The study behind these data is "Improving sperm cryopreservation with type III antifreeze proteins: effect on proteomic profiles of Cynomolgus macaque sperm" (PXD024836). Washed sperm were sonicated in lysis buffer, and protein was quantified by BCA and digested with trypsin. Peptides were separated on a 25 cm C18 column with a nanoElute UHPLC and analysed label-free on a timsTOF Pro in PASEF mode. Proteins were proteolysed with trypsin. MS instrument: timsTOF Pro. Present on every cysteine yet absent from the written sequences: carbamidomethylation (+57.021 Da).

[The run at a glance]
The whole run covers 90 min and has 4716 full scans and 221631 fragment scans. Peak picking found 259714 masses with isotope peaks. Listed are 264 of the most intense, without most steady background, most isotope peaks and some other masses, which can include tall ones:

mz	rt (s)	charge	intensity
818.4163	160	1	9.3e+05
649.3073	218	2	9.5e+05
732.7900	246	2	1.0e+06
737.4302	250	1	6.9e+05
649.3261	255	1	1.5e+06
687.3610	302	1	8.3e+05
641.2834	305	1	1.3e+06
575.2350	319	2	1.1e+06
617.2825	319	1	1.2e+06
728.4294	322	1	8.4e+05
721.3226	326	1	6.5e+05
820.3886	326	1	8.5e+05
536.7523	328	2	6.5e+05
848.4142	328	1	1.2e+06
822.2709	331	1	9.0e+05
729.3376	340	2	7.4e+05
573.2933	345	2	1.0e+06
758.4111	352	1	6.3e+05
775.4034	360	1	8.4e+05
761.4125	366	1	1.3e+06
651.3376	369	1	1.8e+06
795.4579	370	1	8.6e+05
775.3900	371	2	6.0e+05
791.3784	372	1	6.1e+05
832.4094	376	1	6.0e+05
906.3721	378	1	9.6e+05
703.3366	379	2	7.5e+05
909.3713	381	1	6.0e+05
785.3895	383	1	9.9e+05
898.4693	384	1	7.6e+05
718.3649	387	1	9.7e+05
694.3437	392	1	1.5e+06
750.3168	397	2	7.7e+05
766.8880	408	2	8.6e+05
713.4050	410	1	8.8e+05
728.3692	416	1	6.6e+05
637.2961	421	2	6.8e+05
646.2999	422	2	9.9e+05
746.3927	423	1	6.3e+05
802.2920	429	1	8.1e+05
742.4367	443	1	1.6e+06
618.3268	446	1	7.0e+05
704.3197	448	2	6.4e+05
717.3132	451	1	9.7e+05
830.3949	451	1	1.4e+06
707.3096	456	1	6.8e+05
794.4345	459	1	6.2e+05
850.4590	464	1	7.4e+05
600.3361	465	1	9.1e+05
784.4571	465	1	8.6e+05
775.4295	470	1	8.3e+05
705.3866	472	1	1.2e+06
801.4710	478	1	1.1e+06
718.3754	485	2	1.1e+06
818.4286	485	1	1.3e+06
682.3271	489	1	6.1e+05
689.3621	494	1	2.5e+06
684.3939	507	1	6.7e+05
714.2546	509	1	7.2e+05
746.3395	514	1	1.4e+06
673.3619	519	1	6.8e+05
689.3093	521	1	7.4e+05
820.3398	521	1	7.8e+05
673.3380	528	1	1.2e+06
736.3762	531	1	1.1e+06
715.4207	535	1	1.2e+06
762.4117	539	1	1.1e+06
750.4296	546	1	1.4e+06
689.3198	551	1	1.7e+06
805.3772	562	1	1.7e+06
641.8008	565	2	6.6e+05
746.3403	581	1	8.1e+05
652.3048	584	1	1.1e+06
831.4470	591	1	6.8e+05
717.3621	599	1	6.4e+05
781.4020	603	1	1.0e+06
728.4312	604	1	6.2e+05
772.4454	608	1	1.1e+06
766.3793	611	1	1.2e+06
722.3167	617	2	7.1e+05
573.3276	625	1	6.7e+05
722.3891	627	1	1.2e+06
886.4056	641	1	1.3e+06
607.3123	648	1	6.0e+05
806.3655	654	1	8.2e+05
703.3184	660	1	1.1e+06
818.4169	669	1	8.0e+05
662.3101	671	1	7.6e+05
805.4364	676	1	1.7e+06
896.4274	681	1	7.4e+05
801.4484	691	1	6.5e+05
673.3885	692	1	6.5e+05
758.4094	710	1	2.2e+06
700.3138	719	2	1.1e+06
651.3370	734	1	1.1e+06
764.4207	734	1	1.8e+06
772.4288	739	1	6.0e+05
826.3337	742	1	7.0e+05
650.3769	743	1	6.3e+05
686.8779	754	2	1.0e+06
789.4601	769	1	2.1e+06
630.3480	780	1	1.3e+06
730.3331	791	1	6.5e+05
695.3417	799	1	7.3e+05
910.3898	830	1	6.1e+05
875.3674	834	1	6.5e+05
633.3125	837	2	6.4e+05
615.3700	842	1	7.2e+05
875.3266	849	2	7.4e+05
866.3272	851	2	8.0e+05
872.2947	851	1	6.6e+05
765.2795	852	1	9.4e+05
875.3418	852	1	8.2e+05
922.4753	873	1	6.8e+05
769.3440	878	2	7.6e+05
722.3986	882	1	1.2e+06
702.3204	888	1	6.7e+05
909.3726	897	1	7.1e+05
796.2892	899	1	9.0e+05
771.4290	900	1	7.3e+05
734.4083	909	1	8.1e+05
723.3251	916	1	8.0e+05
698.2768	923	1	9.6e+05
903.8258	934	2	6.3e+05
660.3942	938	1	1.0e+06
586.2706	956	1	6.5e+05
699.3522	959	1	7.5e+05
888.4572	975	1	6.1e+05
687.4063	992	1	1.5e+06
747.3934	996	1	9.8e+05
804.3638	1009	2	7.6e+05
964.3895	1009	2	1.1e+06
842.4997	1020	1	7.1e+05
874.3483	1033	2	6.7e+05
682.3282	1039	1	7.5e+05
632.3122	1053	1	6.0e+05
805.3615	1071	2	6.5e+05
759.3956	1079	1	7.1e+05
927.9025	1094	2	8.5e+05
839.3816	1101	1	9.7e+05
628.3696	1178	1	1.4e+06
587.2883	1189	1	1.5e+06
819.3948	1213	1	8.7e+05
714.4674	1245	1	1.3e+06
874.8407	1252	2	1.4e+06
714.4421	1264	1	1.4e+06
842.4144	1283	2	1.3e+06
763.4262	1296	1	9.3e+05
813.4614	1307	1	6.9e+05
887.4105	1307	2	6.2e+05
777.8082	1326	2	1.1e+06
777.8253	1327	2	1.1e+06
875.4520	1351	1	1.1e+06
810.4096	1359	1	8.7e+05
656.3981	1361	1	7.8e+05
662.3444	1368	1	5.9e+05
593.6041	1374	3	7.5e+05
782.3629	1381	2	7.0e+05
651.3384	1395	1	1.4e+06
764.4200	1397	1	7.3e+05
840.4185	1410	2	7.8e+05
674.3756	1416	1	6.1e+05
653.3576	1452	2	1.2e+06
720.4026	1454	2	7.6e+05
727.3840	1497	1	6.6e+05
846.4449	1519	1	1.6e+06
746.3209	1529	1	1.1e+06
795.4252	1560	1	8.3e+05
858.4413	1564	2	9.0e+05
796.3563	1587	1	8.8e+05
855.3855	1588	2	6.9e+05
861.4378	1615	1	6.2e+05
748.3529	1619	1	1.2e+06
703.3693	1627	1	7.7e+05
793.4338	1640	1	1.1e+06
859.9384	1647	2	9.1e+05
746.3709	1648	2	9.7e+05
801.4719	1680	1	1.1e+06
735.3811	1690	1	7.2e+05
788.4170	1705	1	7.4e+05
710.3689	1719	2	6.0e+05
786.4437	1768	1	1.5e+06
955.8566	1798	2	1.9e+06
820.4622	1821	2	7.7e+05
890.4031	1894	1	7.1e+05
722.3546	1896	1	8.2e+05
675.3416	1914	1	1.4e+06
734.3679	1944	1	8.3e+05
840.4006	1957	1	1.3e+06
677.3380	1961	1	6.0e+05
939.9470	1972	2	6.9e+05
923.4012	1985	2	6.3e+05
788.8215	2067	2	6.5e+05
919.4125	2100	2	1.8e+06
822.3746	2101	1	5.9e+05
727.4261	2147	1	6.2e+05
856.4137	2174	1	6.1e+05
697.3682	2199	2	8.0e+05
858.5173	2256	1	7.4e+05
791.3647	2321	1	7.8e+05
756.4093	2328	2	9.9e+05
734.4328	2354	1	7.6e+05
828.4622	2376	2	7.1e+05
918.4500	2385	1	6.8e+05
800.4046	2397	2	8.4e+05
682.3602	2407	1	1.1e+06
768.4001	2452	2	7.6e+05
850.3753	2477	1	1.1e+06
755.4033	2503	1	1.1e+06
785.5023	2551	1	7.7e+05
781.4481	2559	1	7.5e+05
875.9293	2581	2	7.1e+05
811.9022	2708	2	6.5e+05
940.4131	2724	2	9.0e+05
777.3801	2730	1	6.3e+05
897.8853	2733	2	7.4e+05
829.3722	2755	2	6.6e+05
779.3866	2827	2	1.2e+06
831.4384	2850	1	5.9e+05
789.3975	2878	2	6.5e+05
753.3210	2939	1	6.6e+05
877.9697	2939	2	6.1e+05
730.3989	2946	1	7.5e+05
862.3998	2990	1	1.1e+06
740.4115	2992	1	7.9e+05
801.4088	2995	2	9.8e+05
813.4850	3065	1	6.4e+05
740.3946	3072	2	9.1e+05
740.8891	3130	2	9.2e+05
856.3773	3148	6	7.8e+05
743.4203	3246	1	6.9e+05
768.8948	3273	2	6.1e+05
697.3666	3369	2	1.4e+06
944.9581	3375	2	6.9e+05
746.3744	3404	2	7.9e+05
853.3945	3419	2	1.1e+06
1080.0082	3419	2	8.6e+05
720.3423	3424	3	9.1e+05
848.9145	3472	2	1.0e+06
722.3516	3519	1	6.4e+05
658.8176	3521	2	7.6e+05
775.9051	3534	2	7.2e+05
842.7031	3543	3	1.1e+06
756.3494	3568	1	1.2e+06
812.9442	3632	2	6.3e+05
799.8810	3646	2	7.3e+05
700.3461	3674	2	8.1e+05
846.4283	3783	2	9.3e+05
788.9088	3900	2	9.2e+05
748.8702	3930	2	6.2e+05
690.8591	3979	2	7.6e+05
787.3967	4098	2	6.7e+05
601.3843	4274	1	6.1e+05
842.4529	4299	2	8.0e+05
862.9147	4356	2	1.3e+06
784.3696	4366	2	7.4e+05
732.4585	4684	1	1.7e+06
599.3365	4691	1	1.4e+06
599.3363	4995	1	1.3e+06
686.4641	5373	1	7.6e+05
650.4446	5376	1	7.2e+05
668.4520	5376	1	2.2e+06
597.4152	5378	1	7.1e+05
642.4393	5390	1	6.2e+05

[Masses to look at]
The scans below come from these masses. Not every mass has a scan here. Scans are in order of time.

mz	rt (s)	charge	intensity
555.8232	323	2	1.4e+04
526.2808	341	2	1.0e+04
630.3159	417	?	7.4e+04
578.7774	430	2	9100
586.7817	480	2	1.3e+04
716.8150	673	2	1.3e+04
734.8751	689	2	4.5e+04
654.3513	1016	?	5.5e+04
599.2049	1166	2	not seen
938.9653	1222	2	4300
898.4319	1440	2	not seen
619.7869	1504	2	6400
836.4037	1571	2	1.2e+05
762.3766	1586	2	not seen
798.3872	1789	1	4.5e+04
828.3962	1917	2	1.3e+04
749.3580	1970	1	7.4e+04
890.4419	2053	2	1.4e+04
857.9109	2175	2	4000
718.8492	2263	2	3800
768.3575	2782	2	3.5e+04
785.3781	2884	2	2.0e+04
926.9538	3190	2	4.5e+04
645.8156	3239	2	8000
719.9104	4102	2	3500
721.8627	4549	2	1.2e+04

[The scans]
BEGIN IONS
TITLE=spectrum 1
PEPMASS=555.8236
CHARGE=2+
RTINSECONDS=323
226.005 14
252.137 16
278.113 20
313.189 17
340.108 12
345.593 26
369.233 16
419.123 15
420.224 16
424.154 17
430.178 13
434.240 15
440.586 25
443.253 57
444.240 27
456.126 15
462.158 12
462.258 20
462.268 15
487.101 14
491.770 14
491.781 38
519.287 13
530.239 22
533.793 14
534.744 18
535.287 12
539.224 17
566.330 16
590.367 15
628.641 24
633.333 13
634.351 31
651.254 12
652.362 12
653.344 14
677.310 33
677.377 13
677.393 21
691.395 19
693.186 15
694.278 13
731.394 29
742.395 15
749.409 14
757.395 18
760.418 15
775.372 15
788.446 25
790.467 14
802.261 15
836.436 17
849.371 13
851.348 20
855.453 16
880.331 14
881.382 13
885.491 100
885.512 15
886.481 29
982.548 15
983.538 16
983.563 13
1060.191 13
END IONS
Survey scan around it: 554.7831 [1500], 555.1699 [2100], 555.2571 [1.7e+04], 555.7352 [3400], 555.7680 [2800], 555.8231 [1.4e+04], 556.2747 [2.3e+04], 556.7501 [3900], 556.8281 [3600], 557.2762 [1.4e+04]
Assignment: KPPPVASTVSK
Estimated confidence: near certain
Fragment matches: 443.253 (y9++) | 491.781 (y10++) | 590.367 (b6+) | 677.393 (b7+) | 691.395 (y7+) | 788.446 (y8+) | 885.512 (y9+) | 982.548 (y10+)

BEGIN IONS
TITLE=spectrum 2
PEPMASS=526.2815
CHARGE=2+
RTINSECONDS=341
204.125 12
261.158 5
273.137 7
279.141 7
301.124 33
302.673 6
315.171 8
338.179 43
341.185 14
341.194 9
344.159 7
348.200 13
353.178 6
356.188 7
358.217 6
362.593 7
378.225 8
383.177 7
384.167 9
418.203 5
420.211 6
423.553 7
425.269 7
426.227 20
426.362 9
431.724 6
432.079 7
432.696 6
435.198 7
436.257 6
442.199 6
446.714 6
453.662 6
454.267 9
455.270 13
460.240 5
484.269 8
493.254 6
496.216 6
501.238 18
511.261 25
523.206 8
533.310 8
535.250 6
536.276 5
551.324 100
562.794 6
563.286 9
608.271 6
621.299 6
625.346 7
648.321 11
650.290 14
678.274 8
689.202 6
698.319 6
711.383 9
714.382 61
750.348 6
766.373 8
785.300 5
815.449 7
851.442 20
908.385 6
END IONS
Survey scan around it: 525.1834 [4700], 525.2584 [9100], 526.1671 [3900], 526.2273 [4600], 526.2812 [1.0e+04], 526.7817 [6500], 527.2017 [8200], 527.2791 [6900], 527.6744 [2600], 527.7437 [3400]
Assignment: SLHYPLHGK
Estimated confidence: very likely
Fragment matches: 338.179 (b3+) | 341.194 (y3+) | 348.200 (PLH internal) | 356.188 (b6++) | 426.227 (y7++) | 454.267 (y4+) | 501.238 (b4+) | 511.261 (LHYP internal) | 551.324 (y5+) | 711.383 (b6+) | 714.382 (y6+) | 851.442 (y7+)

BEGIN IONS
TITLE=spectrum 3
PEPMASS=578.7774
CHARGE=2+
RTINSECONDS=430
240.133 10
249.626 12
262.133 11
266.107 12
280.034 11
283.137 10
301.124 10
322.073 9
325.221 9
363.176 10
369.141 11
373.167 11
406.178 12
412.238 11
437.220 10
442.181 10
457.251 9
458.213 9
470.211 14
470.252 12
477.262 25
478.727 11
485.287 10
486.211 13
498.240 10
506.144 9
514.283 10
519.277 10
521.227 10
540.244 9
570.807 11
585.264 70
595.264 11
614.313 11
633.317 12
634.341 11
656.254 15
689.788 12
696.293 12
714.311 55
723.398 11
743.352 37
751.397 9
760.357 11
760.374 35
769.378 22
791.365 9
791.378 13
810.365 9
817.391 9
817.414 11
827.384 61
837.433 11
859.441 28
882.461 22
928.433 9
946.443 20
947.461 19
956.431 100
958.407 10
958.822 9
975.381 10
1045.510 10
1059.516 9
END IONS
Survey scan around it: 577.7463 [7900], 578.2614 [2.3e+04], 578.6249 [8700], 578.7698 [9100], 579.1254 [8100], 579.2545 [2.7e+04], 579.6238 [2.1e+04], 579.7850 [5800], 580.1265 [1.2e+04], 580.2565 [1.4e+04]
Assignment: SLELESHADR
Estimated confidence: near certain
Fragment matches: 470.211 (y8-NH3++) | 478.727 (y8++) | 498.240 (y4+) | 585.264 (y5+) | 696.293 (y6-H2O+) | 714.311 (y6+) | 810.365 (y7-NH3+) | 827.384 (y7+) | 956.431 (y8+)

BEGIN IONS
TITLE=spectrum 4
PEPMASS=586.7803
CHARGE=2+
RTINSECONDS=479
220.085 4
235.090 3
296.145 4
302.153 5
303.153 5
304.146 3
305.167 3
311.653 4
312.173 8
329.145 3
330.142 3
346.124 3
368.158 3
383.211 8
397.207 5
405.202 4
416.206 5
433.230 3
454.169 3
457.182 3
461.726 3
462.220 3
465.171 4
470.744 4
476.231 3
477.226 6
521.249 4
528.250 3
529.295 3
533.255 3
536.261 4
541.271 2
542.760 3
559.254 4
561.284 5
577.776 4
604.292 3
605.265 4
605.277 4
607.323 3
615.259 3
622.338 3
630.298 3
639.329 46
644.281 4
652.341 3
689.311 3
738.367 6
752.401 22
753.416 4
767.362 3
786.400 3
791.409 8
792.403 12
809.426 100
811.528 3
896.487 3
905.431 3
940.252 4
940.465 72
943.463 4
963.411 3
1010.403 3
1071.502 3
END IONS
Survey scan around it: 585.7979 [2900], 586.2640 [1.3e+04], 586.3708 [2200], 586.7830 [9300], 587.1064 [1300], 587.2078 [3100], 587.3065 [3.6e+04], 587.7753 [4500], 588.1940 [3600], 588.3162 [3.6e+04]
Assignment: TMMGLQQAHR
Estimated confidence: near certain
Fragment matches: 311.653 (y5-NH3++) | 312.173 (y2+) | 346.124 (b3-H2O+) | 383.211 (y3+) | 462.220 (y8-NH3++) | 470.744 (y8++) | 536.261 (y9++) | 577.776 (precursor-H2O++) | 639.329 (y5+) | 644.281 (b6-H2O+) | 752.401 (y6+) | 792.403 (y7-NH3+) | 809.426 (y7+) | 940.465 (y8+) | 1071.502 (y9+)

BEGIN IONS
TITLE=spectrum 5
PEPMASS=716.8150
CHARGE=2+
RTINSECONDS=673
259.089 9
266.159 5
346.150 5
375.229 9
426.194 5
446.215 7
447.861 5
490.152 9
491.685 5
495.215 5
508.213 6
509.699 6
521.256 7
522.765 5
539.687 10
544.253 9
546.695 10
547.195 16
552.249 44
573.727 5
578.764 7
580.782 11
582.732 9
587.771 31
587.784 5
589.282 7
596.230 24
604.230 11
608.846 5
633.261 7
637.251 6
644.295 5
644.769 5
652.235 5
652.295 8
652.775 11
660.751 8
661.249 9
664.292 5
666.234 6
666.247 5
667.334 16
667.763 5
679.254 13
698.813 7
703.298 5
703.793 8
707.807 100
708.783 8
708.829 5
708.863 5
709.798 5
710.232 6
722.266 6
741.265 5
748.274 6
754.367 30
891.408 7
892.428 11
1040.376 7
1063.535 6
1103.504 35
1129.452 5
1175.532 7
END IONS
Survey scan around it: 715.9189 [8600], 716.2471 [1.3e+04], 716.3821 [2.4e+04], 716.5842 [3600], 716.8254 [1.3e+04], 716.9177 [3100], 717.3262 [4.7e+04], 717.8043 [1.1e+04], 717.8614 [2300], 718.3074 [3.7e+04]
Assignment: EEAPDHSYESLR
Estimated confidence: near certain
Fragment matches: 259.089 (b2+) | 375.229 (y3+) | 446.215 (y7++) | 495.215 (y8-NH3++) | 552.249 (y9++) | 578.764 (y10-H2O++) | 587.784 (y10++) | 652.295 (y11++) | 661.249 (b6-H2O+) | 667.334 (y5+) | 679.254 (b6+) | 707.807 (precursor-H2O++) | 748.274 (b7-H2O+) | 754.367 (y6+) | 891.408 (y7+) | 1040.376 (b9-H2O+) | 1103.504 (y9+)

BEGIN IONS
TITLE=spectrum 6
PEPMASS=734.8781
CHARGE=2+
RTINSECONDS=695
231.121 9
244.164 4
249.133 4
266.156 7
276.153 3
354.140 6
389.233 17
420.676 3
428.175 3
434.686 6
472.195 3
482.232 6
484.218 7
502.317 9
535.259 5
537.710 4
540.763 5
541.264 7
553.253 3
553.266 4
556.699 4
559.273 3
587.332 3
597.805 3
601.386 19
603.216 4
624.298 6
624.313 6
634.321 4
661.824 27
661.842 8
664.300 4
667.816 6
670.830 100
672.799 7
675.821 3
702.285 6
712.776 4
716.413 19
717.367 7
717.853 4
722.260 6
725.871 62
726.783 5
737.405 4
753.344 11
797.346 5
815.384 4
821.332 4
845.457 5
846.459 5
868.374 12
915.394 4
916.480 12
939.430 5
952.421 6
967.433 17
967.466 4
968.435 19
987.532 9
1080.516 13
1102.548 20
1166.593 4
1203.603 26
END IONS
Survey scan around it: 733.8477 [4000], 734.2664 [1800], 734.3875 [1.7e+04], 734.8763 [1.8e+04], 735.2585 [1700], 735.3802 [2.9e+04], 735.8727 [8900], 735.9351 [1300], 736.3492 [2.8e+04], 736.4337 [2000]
Assignment: KHTDAAEDVLLEK
Estimated confidence: near certain
Fragment matches: 249.133 (b2-NH3+) | 266.156 (b2+) | 276.153 (y2+) | 389.233 (y3+) | 434.686 (b8++) | 482.232 (b4+) | 484.218 (b9++) | 502.317 (y4+) | 535.259 (b5-H2O+) | 540.763 (b10++) | 541.264 (b10++ iso1) | 553.266 (b5+) | 601.386 (y5+) | 624.313 (b6+) | 661.824 (b12++) | 670.830 (y12++) | 716.413 (y6+) | 725.871 (precursor-H2O++) | 753.344 (b7+) | 845.457 (y7+) | 868.374 (b8+) | 916.480 (y8+) | 967.433 (b9+) | 968.435 (b9+ iso1) | 987.532 (y9+) | 1080.516 (b10+) | 1102.548 (y10+) | 1203.603 (y11+)

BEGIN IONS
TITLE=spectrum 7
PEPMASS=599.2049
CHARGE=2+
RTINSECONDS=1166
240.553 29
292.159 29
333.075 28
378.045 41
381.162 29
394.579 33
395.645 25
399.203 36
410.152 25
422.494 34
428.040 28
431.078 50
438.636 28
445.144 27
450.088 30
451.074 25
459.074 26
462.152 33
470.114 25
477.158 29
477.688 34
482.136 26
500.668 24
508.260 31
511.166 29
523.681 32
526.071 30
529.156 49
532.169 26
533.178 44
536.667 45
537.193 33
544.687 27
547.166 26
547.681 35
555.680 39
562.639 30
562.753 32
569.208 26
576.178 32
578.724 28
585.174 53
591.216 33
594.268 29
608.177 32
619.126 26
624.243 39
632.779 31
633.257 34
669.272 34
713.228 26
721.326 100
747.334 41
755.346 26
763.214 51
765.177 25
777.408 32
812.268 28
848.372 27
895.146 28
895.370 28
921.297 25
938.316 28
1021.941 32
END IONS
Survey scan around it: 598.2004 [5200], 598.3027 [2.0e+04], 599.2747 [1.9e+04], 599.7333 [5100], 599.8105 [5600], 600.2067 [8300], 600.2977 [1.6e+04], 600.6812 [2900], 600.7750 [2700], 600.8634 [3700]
Assignment: no peptide assigned

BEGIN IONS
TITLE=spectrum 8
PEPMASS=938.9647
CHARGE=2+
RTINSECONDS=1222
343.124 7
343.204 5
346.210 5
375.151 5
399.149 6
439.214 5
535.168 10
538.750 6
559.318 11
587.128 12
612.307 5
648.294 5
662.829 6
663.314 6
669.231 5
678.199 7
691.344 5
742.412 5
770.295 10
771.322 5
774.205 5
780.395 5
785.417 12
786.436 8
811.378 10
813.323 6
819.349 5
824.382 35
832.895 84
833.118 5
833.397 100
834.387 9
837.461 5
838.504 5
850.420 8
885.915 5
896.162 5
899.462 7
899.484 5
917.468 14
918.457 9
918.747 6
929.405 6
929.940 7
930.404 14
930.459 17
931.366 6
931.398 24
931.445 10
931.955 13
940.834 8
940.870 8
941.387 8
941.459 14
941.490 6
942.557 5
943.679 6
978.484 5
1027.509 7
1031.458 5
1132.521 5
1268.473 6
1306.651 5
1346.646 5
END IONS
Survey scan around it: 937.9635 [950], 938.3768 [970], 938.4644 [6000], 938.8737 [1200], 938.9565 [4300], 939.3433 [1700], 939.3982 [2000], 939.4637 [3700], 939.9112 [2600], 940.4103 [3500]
Assignment: VIPEDGPAAQNPENVK(carb)R
Estimated confidence: toss-up
Fragment matches: 399.149 (PEDG internal) | 559.318 (y4+) | 785.417 (y6+) | 824.382 (y15-NH3++) | 832.895 (y15++) | 833.397 (y15++ iso1) | 850.420 (b9+) | 899.462 (y7+) | 930.459 (precursor-NH3++) | 978.484 (b10+) | 1027.509 (y8+) | 1306.651 (y12-NH3+)

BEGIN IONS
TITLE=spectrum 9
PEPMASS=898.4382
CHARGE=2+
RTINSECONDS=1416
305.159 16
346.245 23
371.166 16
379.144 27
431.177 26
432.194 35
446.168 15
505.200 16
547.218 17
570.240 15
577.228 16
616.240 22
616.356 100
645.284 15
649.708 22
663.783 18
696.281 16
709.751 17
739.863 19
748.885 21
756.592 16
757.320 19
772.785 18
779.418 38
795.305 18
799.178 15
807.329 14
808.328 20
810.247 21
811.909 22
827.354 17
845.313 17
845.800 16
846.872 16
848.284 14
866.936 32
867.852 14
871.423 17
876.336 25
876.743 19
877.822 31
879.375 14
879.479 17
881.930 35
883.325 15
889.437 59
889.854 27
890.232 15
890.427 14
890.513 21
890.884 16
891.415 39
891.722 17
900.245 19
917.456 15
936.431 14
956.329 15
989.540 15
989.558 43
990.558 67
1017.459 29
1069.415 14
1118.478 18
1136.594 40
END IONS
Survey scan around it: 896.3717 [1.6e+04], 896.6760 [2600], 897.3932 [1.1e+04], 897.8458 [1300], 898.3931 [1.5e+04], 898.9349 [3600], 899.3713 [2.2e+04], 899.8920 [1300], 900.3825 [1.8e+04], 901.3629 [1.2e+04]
Assignment: SSQGATQM(ox)PLYSSPVVK
Estimated confidence: very likely
Fragment matches: 431.177 (b5+) | 616.356 (y6+) | 779.418 (y7+) | 807.329 (b8+) | 889.437 (precursor-H2O++) | 989.558 (y9+) | 1017.459 (b10+) | 1136.594 (y10+)

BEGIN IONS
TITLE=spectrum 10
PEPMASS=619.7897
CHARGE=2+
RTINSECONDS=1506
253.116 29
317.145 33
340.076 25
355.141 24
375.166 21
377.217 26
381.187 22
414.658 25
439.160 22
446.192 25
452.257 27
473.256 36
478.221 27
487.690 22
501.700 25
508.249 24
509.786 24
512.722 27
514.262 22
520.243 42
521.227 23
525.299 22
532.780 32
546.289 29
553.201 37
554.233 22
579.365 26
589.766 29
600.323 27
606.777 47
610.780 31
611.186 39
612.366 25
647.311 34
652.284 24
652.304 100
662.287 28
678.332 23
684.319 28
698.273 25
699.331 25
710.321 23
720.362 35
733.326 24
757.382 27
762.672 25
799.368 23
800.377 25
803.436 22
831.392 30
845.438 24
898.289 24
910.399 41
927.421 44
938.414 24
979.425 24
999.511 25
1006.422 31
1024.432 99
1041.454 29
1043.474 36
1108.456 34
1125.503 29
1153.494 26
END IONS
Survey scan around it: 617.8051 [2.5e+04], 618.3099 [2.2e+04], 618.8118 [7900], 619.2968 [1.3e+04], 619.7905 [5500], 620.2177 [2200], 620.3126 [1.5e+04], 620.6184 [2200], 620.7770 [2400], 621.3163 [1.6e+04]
Assignment: LTN(-nh3)QFNFSER
Estimated confidence: likely
Fragment matches: 512.722 (y8++) | 520.243 (y4-H2O+) | 521.227 (y4-NH3+) | 554.233 (y9-H2O++) | 610.780 (precursor-H2O++) | 652.304 (y5+) | 799.368 (y6+) | 910.399 (y7-NH3+) | 927.421 (y7+) | 1006.422 (y8-H2O+) | 1024.432 (y8+) | 1108.456 (y9-NH3+) | 1125.503 (y9+)

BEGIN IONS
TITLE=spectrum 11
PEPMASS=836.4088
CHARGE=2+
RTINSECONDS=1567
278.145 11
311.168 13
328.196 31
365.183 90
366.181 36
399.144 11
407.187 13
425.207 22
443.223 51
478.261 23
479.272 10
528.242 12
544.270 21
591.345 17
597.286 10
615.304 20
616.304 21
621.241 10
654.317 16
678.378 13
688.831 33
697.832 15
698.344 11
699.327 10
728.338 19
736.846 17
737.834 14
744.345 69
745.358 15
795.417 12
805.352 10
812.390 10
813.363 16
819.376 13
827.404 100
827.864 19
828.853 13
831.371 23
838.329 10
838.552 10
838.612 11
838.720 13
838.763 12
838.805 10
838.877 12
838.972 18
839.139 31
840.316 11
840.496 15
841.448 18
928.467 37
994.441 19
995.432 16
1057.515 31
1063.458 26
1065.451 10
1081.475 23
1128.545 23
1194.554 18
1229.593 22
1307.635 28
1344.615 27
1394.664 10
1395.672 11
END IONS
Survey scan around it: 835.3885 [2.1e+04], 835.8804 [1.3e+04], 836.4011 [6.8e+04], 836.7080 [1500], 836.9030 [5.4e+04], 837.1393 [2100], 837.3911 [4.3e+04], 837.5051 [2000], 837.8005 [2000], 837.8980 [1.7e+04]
Assignment: KAQDTAESYSLISMK
Estimated confidence: near certain
Fragment matches: 278.145 (y2+) | 311.168 (b3-NH3+) | 328.196 (b3+) | 365.183 (y3+) | 407.187 (b8-H2O++) | 425.207 (b4-H2O+) | 443.223 (b4+) | 478.261 (y4+) | 544.270 (b5+) | 591.345 (y5+) | 597.286 (b6-H2O+) | 615.304 (b6+) | 654.317 (b12++) | 678.378 (y6+) | 688.831 (b13-H2O++) | 697.832 (b13++) | 728.338 (y13-NH3++) | 736.846 (y13++) | 744.345 (b7+) | 813.363 (b8-H2O+) | 827.404 (precursor-H2O++) | 831.371 (b8+) | 841.448 (y7+) | 928.467 (y8+) | 994.441 (b9+) | 1057.515 (y9+) | 1063.458 (b10-H2O+) | 1081.475 (b10+) | 1128.545 (y10+) | 1194.554 (b11+) | 1229.593 (y11+) | 1307.635 (b12+) | 1344.615 (y12+) | 1394.664 (b13+) | 1395.672 (b13+ iso1)

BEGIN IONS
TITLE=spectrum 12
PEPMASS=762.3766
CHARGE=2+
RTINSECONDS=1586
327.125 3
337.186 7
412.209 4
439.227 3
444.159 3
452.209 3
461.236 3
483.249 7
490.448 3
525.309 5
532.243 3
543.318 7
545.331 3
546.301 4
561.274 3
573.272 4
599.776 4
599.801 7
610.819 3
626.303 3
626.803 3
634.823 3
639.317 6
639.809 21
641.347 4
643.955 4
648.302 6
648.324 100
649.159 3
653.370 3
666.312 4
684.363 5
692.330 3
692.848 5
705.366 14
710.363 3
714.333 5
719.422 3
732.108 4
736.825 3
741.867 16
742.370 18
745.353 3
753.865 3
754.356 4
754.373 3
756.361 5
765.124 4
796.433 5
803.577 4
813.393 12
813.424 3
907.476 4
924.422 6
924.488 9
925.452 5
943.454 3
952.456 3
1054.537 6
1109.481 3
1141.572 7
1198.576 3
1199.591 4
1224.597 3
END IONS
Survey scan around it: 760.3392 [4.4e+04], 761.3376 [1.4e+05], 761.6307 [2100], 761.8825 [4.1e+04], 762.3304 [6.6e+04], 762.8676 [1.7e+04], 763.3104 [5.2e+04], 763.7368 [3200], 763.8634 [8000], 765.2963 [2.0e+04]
Assignment: DLPGSLQCQLQHK
Estimated confidence: near certain
Fragment matches: 452.209 (b5-H2O+) | 483.249 (PGSLQ internal) | 525.309 (y4+) | 599.801 (y10++) | 639.317 (y11-H2O++) | 639.809 (y11-NH3++) | 648.324 (y11++) | 653.370 (y5+) | 753.865 (precursor-NH3++) | 754.373 (precursor-NH3++ iso1) | 813.393 (y6+) | 924.422 (y7-NH3+) | 1054.537 (y8+) | 1141.572 (y9+) | 1198.576 (y10+)

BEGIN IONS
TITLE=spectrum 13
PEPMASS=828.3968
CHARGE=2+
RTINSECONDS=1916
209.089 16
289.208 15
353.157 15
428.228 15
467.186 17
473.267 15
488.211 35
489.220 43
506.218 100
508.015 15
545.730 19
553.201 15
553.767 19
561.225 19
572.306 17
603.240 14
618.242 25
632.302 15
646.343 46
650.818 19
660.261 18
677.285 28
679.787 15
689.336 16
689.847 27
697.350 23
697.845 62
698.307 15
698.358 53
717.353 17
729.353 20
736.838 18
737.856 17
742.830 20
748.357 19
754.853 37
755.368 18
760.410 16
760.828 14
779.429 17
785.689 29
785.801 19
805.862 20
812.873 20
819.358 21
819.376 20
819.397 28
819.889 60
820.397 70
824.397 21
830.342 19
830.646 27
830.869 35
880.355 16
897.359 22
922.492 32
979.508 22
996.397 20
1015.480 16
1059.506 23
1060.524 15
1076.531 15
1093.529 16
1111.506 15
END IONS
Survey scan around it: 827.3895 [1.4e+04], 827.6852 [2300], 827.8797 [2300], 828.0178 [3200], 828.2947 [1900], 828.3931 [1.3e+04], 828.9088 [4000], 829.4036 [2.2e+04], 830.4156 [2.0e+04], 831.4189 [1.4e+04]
Assignment: FDKDGNGYISAAELR
Estimated confidence: likely
Fragment matches: 488.211 (b4-H2O+) | 506.218 (b4+) | 646.343 (y6+) | 660.261 (b6-NH3+) | 677.285 (b6+) | 697.350 (y13++) | 754.853 (y14++) | 819.397 (precursor-H2O++) | 819.889 (precursor-NH3++) | 820.397 (precursor-NH3++ iso1) | 897.359 (b8+) | 922.492 (y8+) | 979.508 (y9+) | 1076.531 (y10-NH3+)

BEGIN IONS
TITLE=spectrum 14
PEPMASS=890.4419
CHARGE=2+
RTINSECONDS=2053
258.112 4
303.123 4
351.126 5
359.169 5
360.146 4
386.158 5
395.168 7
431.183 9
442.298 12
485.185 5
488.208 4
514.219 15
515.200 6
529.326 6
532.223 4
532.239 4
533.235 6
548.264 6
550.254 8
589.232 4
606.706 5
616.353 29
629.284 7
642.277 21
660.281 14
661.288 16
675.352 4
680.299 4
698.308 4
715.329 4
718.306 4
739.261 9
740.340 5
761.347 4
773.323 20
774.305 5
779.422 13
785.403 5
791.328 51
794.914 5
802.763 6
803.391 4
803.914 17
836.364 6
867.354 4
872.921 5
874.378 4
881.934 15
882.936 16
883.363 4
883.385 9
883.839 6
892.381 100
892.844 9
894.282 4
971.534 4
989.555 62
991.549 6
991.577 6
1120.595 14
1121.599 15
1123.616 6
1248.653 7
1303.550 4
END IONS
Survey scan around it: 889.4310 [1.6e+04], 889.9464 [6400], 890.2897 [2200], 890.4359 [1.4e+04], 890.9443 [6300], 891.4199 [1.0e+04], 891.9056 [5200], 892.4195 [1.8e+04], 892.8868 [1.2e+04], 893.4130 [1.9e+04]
Compared with scan 9, this peptide measures about 15.99 Da lighter. Recurring here: scan 9's b5+, y6+, y7+ and y9+. Moved by the same mass: scan 9's b8+ to 791.328, y10+ to 1120.595.
Assignment: SSQGATQMPLYSSPVVK
Estimated confidence: near certain
Fragment matches: 303.123 (b3+) | 360.146 (b4+) | 431.183 (b5+) | 442.298 (y4+) | 514.219 (b6-H2O+) | 515.200 (b6-NH3+) | 529.326 (y5+) | 548.264 (PLYSS internal) | 616.353 (y6+) | 642.277 (b7-H2O+) | 660.281 (b7+) | 675.352 (y12++) | 773.323 (b8-H2O+) | 774.305 (b8-NH3+) | 779.422 (y7+) | 791.328 (b8+) | 881.934 (precursor-NH3++) | 989.555 (y9+) | 1120.595 (y10+) | 1121.599 (y10+ iso1) | 1248.653 (y11+)

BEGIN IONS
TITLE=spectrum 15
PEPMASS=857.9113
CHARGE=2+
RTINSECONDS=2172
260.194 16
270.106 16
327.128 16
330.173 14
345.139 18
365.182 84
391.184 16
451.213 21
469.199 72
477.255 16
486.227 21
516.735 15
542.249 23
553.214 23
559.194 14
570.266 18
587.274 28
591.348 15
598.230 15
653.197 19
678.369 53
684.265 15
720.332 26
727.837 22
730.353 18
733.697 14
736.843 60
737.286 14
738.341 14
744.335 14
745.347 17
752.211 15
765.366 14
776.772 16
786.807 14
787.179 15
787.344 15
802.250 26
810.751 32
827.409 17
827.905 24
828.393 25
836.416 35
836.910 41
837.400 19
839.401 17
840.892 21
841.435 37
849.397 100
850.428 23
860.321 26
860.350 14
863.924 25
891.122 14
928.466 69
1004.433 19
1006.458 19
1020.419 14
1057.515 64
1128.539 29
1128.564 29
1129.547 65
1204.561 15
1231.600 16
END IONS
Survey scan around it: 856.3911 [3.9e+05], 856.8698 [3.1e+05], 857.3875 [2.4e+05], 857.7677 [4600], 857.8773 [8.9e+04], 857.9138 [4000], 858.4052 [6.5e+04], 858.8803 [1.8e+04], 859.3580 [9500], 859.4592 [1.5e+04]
Against scan 11, the neutral mass is about 43.00 Da heavier. Shared peaks include that scan's y3+, y5+, y6+, y7+, y8+, y9+, y10+ and y13++. Shifted by that mass: scan 11's b4+ to 486.227, b5+ to 587.274, b7+ to 787.344.
Assignment: K(carb)AQDTAESYSLISMK
Estimated confidence: very likely
Fragment matches: 327.128 (QDT-H2O internal) | 345.139 (QDT internal) | 365.182 (y3+) | 451.213 (SYSL internal) | 469.199 (b4-NH3+) | 486.227 (b4+) | 587.274 (b5+) | 591.348 (y5+) | 678.369 (y6+) | 727.837 (y13-H2O++) | 736.843 (y13++) | 787.344 (b7+) | 841.435 (y7+) | 849.397 (precursor-NH3++) | 928.466 (y8+) | 1020.419 (b9-NH3+) | 1057.515 (y9+) | 1128.564 (y10+)

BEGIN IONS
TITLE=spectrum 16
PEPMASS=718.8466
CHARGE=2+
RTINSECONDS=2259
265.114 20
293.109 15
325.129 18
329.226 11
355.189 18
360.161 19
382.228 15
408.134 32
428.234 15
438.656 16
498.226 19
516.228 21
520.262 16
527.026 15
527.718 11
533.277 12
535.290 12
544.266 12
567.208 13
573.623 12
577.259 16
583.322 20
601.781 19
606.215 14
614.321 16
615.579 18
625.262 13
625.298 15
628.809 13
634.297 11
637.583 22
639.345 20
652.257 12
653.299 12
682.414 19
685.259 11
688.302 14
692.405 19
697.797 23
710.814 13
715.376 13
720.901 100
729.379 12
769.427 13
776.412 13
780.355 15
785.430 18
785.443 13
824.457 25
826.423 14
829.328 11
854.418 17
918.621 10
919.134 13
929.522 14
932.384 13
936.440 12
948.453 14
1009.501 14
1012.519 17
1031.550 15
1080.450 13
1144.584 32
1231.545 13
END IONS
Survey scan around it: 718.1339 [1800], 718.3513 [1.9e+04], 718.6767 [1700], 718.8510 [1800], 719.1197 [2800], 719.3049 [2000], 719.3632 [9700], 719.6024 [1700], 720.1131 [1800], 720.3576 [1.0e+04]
Assignment: YEDLMKPGVTNLG
Estimated confidence: very likely
Fragment matches: 265.114 (a2+) | 293.109 (b2+) | 408.134 (b3+) | 628.809 (y12-NH3++) | 639.345 (y7-H2O+) | 652.257 (b5+) | 780.355 (b6+) | 785.443 (y8+) | 1144.584 (y11+) | 1231.545 (b11-NH3+)

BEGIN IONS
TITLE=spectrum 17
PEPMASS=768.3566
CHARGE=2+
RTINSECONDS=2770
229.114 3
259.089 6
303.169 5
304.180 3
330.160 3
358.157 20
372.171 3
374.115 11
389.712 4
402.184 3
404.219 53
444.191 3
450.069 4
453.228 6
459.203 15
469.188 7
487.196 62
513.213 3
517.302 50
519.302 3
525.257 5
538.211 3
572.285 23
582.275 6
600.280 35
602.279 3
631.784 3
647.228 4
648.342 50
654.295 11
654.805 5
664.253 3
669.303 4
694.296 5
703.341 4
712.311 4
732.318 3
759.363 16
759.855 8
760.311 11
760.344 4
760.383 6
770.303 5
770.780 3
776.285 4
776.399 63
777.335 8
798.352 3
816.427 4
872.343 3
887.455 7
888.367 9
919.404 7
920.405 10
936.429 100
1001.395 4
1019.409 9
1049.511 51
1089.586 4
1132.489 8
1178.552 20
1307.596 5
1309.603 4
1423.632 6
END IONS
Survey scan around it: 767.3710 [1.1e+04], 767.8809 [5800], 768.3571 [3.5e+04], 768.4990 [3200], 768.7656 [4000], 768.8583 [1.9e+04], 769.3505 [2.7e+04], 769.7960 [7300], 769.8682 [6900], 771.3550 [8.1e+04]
Assignment: LDEELCQMLTQR
Estimated confidence: near certain
Fragment matches: 229.114 (b2+) | 259.089 (EE internal) | 330.160 (a3+) | 358.157 (b3+) | 372.171 (EEL internal) | 374.115 (DEE internal) | 404.219 (y3+) | 459.203 (a4+) | 469.188 (b4-H2O+) | 487.196 (b4+) | 517.302 (y4+) | 525.257 (y8++) | 572.285 (a5+) | 582.275 (b5-H2O+) | 600.280 (b5+) | 648.342 (y5+) | 654.295 (y10++) | 732.318 (a6+) | 760.311 (b6+) | 776.399 (y6+) | 888.367 (b7+) | 919.404 (y7-NH3+) | 936.429 (y7+) | 1001.395 (b8-H2O+) | 1019.409 (b8+) | 1049.511 (y8+) | 1132.489 (b9+) | 1178.552 (y9+) | 1307.596 (y10+)

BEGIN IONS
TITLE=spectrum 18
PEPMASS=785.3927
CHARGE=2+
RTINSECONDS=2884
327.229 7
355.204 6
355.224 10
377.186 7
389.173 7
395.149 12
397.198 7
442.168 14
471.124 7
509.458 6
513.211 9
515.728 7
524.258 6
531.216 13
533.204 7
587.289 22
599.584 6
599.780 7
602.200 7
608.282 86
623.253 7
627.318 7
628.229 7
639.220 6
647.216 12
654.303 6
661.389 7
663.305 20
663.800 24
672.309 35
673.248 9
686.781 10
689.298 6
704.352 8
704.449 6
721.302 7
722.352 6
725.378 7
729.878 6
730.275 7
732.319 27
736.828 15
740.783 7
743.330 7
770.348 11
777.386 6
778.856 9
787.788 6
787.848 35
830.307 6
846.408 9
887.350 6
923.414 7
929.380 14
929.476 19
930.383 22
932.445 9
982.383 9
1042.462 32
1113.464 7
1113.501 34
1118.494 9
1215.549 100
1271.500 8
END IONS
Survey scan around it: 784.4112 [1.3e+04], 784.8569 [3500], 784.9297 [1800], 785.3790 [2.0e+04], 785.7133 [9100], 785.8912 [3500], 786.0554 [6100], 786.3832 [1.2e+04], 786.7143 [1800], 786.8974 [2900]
Assignment: LLQPGESLGSYSYR
Estimated confidence: very likely
Fragment matches: 355.224 (b3+) | 599.780 (y11-NH3++) | 608.282 (y11++) | 663.305 (y12-H2O++) | 663.800 (y12-NH3++) | 672.309 (y12++) | 725.378 (b7+) | 732.319 (y6+) | 932.445 (y8+) | 1118.494 (y10+) | 1215.549 (y11+)

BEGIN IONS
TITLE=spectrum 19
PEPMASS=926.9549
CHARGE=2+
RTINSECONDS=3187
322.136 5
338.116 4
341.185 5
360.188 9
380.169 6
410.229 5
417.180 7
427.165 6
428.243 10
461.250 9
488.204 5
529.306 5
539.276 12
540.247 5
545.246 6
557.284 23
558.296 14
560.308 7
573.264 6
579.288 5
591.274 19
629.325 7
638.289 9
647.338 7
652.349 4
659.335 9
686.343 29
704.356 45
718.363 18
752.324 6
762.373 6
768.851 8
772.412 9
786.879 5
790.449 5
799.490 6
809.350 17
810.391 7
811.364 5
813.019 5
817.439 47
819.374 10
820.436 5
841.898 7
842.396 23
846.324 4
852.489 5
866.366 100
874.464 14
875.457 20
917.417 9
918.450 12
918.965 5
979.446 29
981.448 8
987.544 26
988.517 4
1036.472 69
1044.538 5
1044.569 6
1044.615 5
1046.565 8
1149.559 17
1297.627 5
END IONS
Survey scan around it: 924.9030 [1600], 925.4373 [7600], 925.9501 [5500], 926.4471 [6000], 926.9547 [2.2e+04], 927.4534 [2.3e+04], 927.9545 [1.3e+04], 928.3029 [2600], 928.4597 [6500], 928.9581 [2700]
Assignment: AVIGSEFIGIGGNYDGAGR
Estimated confidence: near certain
Fragment matches: 410.229 (b5-H2O+) | 428.243 (b5+) | 539.276 (b6-H2O+) | 557.284 (b6+) | 638.289 (y6+) | 686.343 (b7-H2O+) | 704.356 (b7+) | 752.324 (y7+) | 809.350 (y8+) | 817.439 (b8+) | 841.898 (y17++) | 866.366 (y9+) | 874.464 (b9+) | 918.450 (precursor-NH3++) | 979.446 (y10+) | 987.544 (b10+) | 1036.472 (y11+) | 1044.569 (b11+) | 1149.559 (y12+)

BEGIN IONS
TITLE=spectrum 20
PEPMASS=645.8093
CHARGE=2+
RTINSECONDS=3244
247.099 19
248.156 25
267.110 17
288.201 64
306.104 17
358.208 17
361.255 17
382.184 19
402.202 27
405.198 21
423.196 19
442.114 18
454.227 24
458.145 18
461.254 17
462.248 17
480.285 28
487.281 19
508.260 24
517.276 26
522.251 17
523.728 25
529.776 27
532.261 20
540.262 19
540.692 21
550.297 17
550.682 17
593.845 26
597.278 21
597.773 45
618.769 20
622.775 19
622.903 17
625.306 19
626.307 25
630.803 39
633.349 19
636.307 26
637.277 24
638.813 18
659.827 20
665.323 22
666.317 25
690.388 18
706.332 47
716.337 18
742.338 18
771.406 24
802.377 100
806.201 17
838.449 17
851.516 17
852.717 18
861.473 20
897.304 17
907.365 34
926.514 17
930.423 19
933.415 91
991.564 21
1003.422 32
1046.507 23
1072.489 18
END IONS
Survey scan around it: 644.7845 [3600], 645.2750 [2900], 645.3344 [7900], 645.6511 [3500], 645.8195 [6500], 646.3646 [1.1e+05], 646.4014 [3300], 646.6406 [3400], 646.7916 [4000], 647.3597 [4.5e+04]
Assignment: PFLMHDFDLR
Estimated confidence: near certain
Fragment matches: 288.201 (y2+) | 358.208 (b3+) | 550.297 (y4+) | 597.278 (y9++) | 626.307 (b5+) | 665.323 (y5+) | 802.377 (y6+) | 933.415 (y7+) | 1003.422 (b8+) | 1046.507 (y8+)

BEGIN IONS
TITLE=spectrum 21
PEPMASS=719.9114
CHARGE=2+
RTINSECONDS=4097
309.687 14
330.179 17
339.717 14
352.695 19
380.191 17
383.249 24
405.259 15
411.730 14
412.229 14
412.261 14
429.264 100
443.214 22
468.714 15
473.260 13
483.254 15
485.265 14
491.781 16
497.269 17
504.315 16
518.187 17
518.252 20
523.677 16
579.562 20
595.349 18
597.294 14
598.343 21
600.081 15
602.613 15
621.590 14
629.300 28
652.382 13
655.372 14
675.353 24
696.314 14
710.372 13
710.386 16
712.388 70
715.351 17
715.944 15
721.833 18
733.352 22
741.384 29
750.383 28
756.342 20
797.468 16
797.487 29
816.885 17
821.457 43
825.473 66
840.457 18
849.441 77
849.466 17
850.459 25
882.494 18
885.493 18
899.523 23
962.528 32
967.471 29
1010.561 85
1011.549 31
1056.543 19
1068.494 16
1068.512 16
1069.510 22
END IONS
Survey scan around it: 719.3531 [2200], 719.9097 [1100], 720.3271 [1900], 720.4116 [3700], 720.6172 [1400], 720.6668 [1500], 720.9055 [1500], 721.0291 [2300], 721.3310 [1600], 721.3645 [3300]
Assignment: VAVLGASGGIGQPLSL
Estimated confidence: likely
Fragment matches: 429.264 (y4+) | 598.343 (b7+) | 655.372 (b8+) | 710.386 (y7-NH3+) | 712.388 (b9+) | 825.473 (b10+) | 882.494 (b11+) | 1010.561 (b12+) | 1056.543 (y12+)

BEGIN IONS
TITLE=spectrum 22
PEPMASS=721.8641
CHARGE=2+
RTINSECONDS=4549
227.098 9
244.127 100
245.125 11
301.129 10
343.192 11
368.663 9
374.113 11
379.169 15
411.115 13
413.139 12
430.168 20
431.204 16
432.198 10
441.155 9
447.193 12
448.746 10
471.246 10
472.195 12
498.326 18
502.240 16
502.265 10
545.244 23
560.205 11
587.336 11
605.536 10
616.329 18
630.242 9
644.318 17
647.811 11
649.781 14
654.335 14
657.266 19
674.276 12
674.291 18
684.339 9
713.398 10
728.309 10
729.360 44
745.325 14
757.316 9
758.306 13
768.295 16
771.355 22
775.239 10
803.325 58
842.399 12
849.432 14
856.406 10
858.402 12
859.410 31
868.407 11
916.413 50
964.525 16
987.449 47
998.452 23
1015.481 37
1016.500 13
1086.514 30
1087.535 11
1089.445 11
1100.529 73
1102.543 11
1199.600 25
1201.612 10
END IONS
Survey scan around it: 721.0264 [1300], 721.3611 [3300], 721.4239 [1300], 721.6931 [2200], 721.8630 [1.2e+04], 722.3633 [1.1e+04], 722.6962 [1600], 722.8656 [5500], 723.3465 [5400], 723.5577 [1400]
Assignment: ALPFWNEEIVPQ
Estimated confidence: likely
Fragment matches: 227.098 (y2-NH3+) | 244.127 (y2+) | 343.192 (y3+) | 430.168 (WNE internal) | 431.204 (PFW internal) | 545.244 (PFWN internal) | 729.360 (b6+) | 803.325 (PFWNEE internal) | 858.402 (b7+) | 987.449 (b8+) | 1100.529 (b9+) | 1199.600 (b10+)

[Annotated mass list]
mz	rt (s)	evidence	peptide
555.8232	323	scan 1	KPPPVASTVSK
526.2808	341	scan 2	SLHYPLHGK
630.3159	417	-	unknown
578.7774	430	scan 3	SLELESHADR
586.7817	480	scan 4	TMMGLQQAHR
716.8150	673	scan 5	EEAPDHSYESLR
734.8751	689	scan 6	KHTDAAEDVLLEK
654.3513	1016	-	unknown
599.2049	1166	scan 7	unknown
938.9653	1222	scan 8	VIPEDGPAAQNPENVK(carb)R (only a guess)
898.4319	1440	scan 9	SSQGATQM(ox)PLYSSPVVK
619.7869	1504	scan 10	LTN(-nh3)QFNFSER (uncertain)
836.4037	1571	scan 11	KAQDTAESYSLISMK
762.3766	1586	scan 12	DLPGSLQCQLQHK
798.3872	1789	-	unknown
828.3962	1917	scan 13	FDKDGNGYISAAELR (uncertain)
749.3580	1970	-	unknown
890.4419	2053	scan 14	SSQGATQMPLYSSPVVK
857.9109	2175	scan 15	K(carb)AQDTAESYSLISMK
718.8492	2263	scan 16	YEDLMKPGVTNLG
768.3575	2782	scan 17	LDEELCQMLTQR
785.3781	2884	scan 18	LLQPGESLGSYSYR
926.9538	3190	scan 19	AVIGSEFIGIGGNYDGAGR
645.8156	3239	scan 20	PFLMHDFDLR
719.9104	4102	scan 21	VAVLGASGGIGQPLSL (uncertain)
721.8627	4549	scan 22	ALPFWNEEIVPQ (uncertain)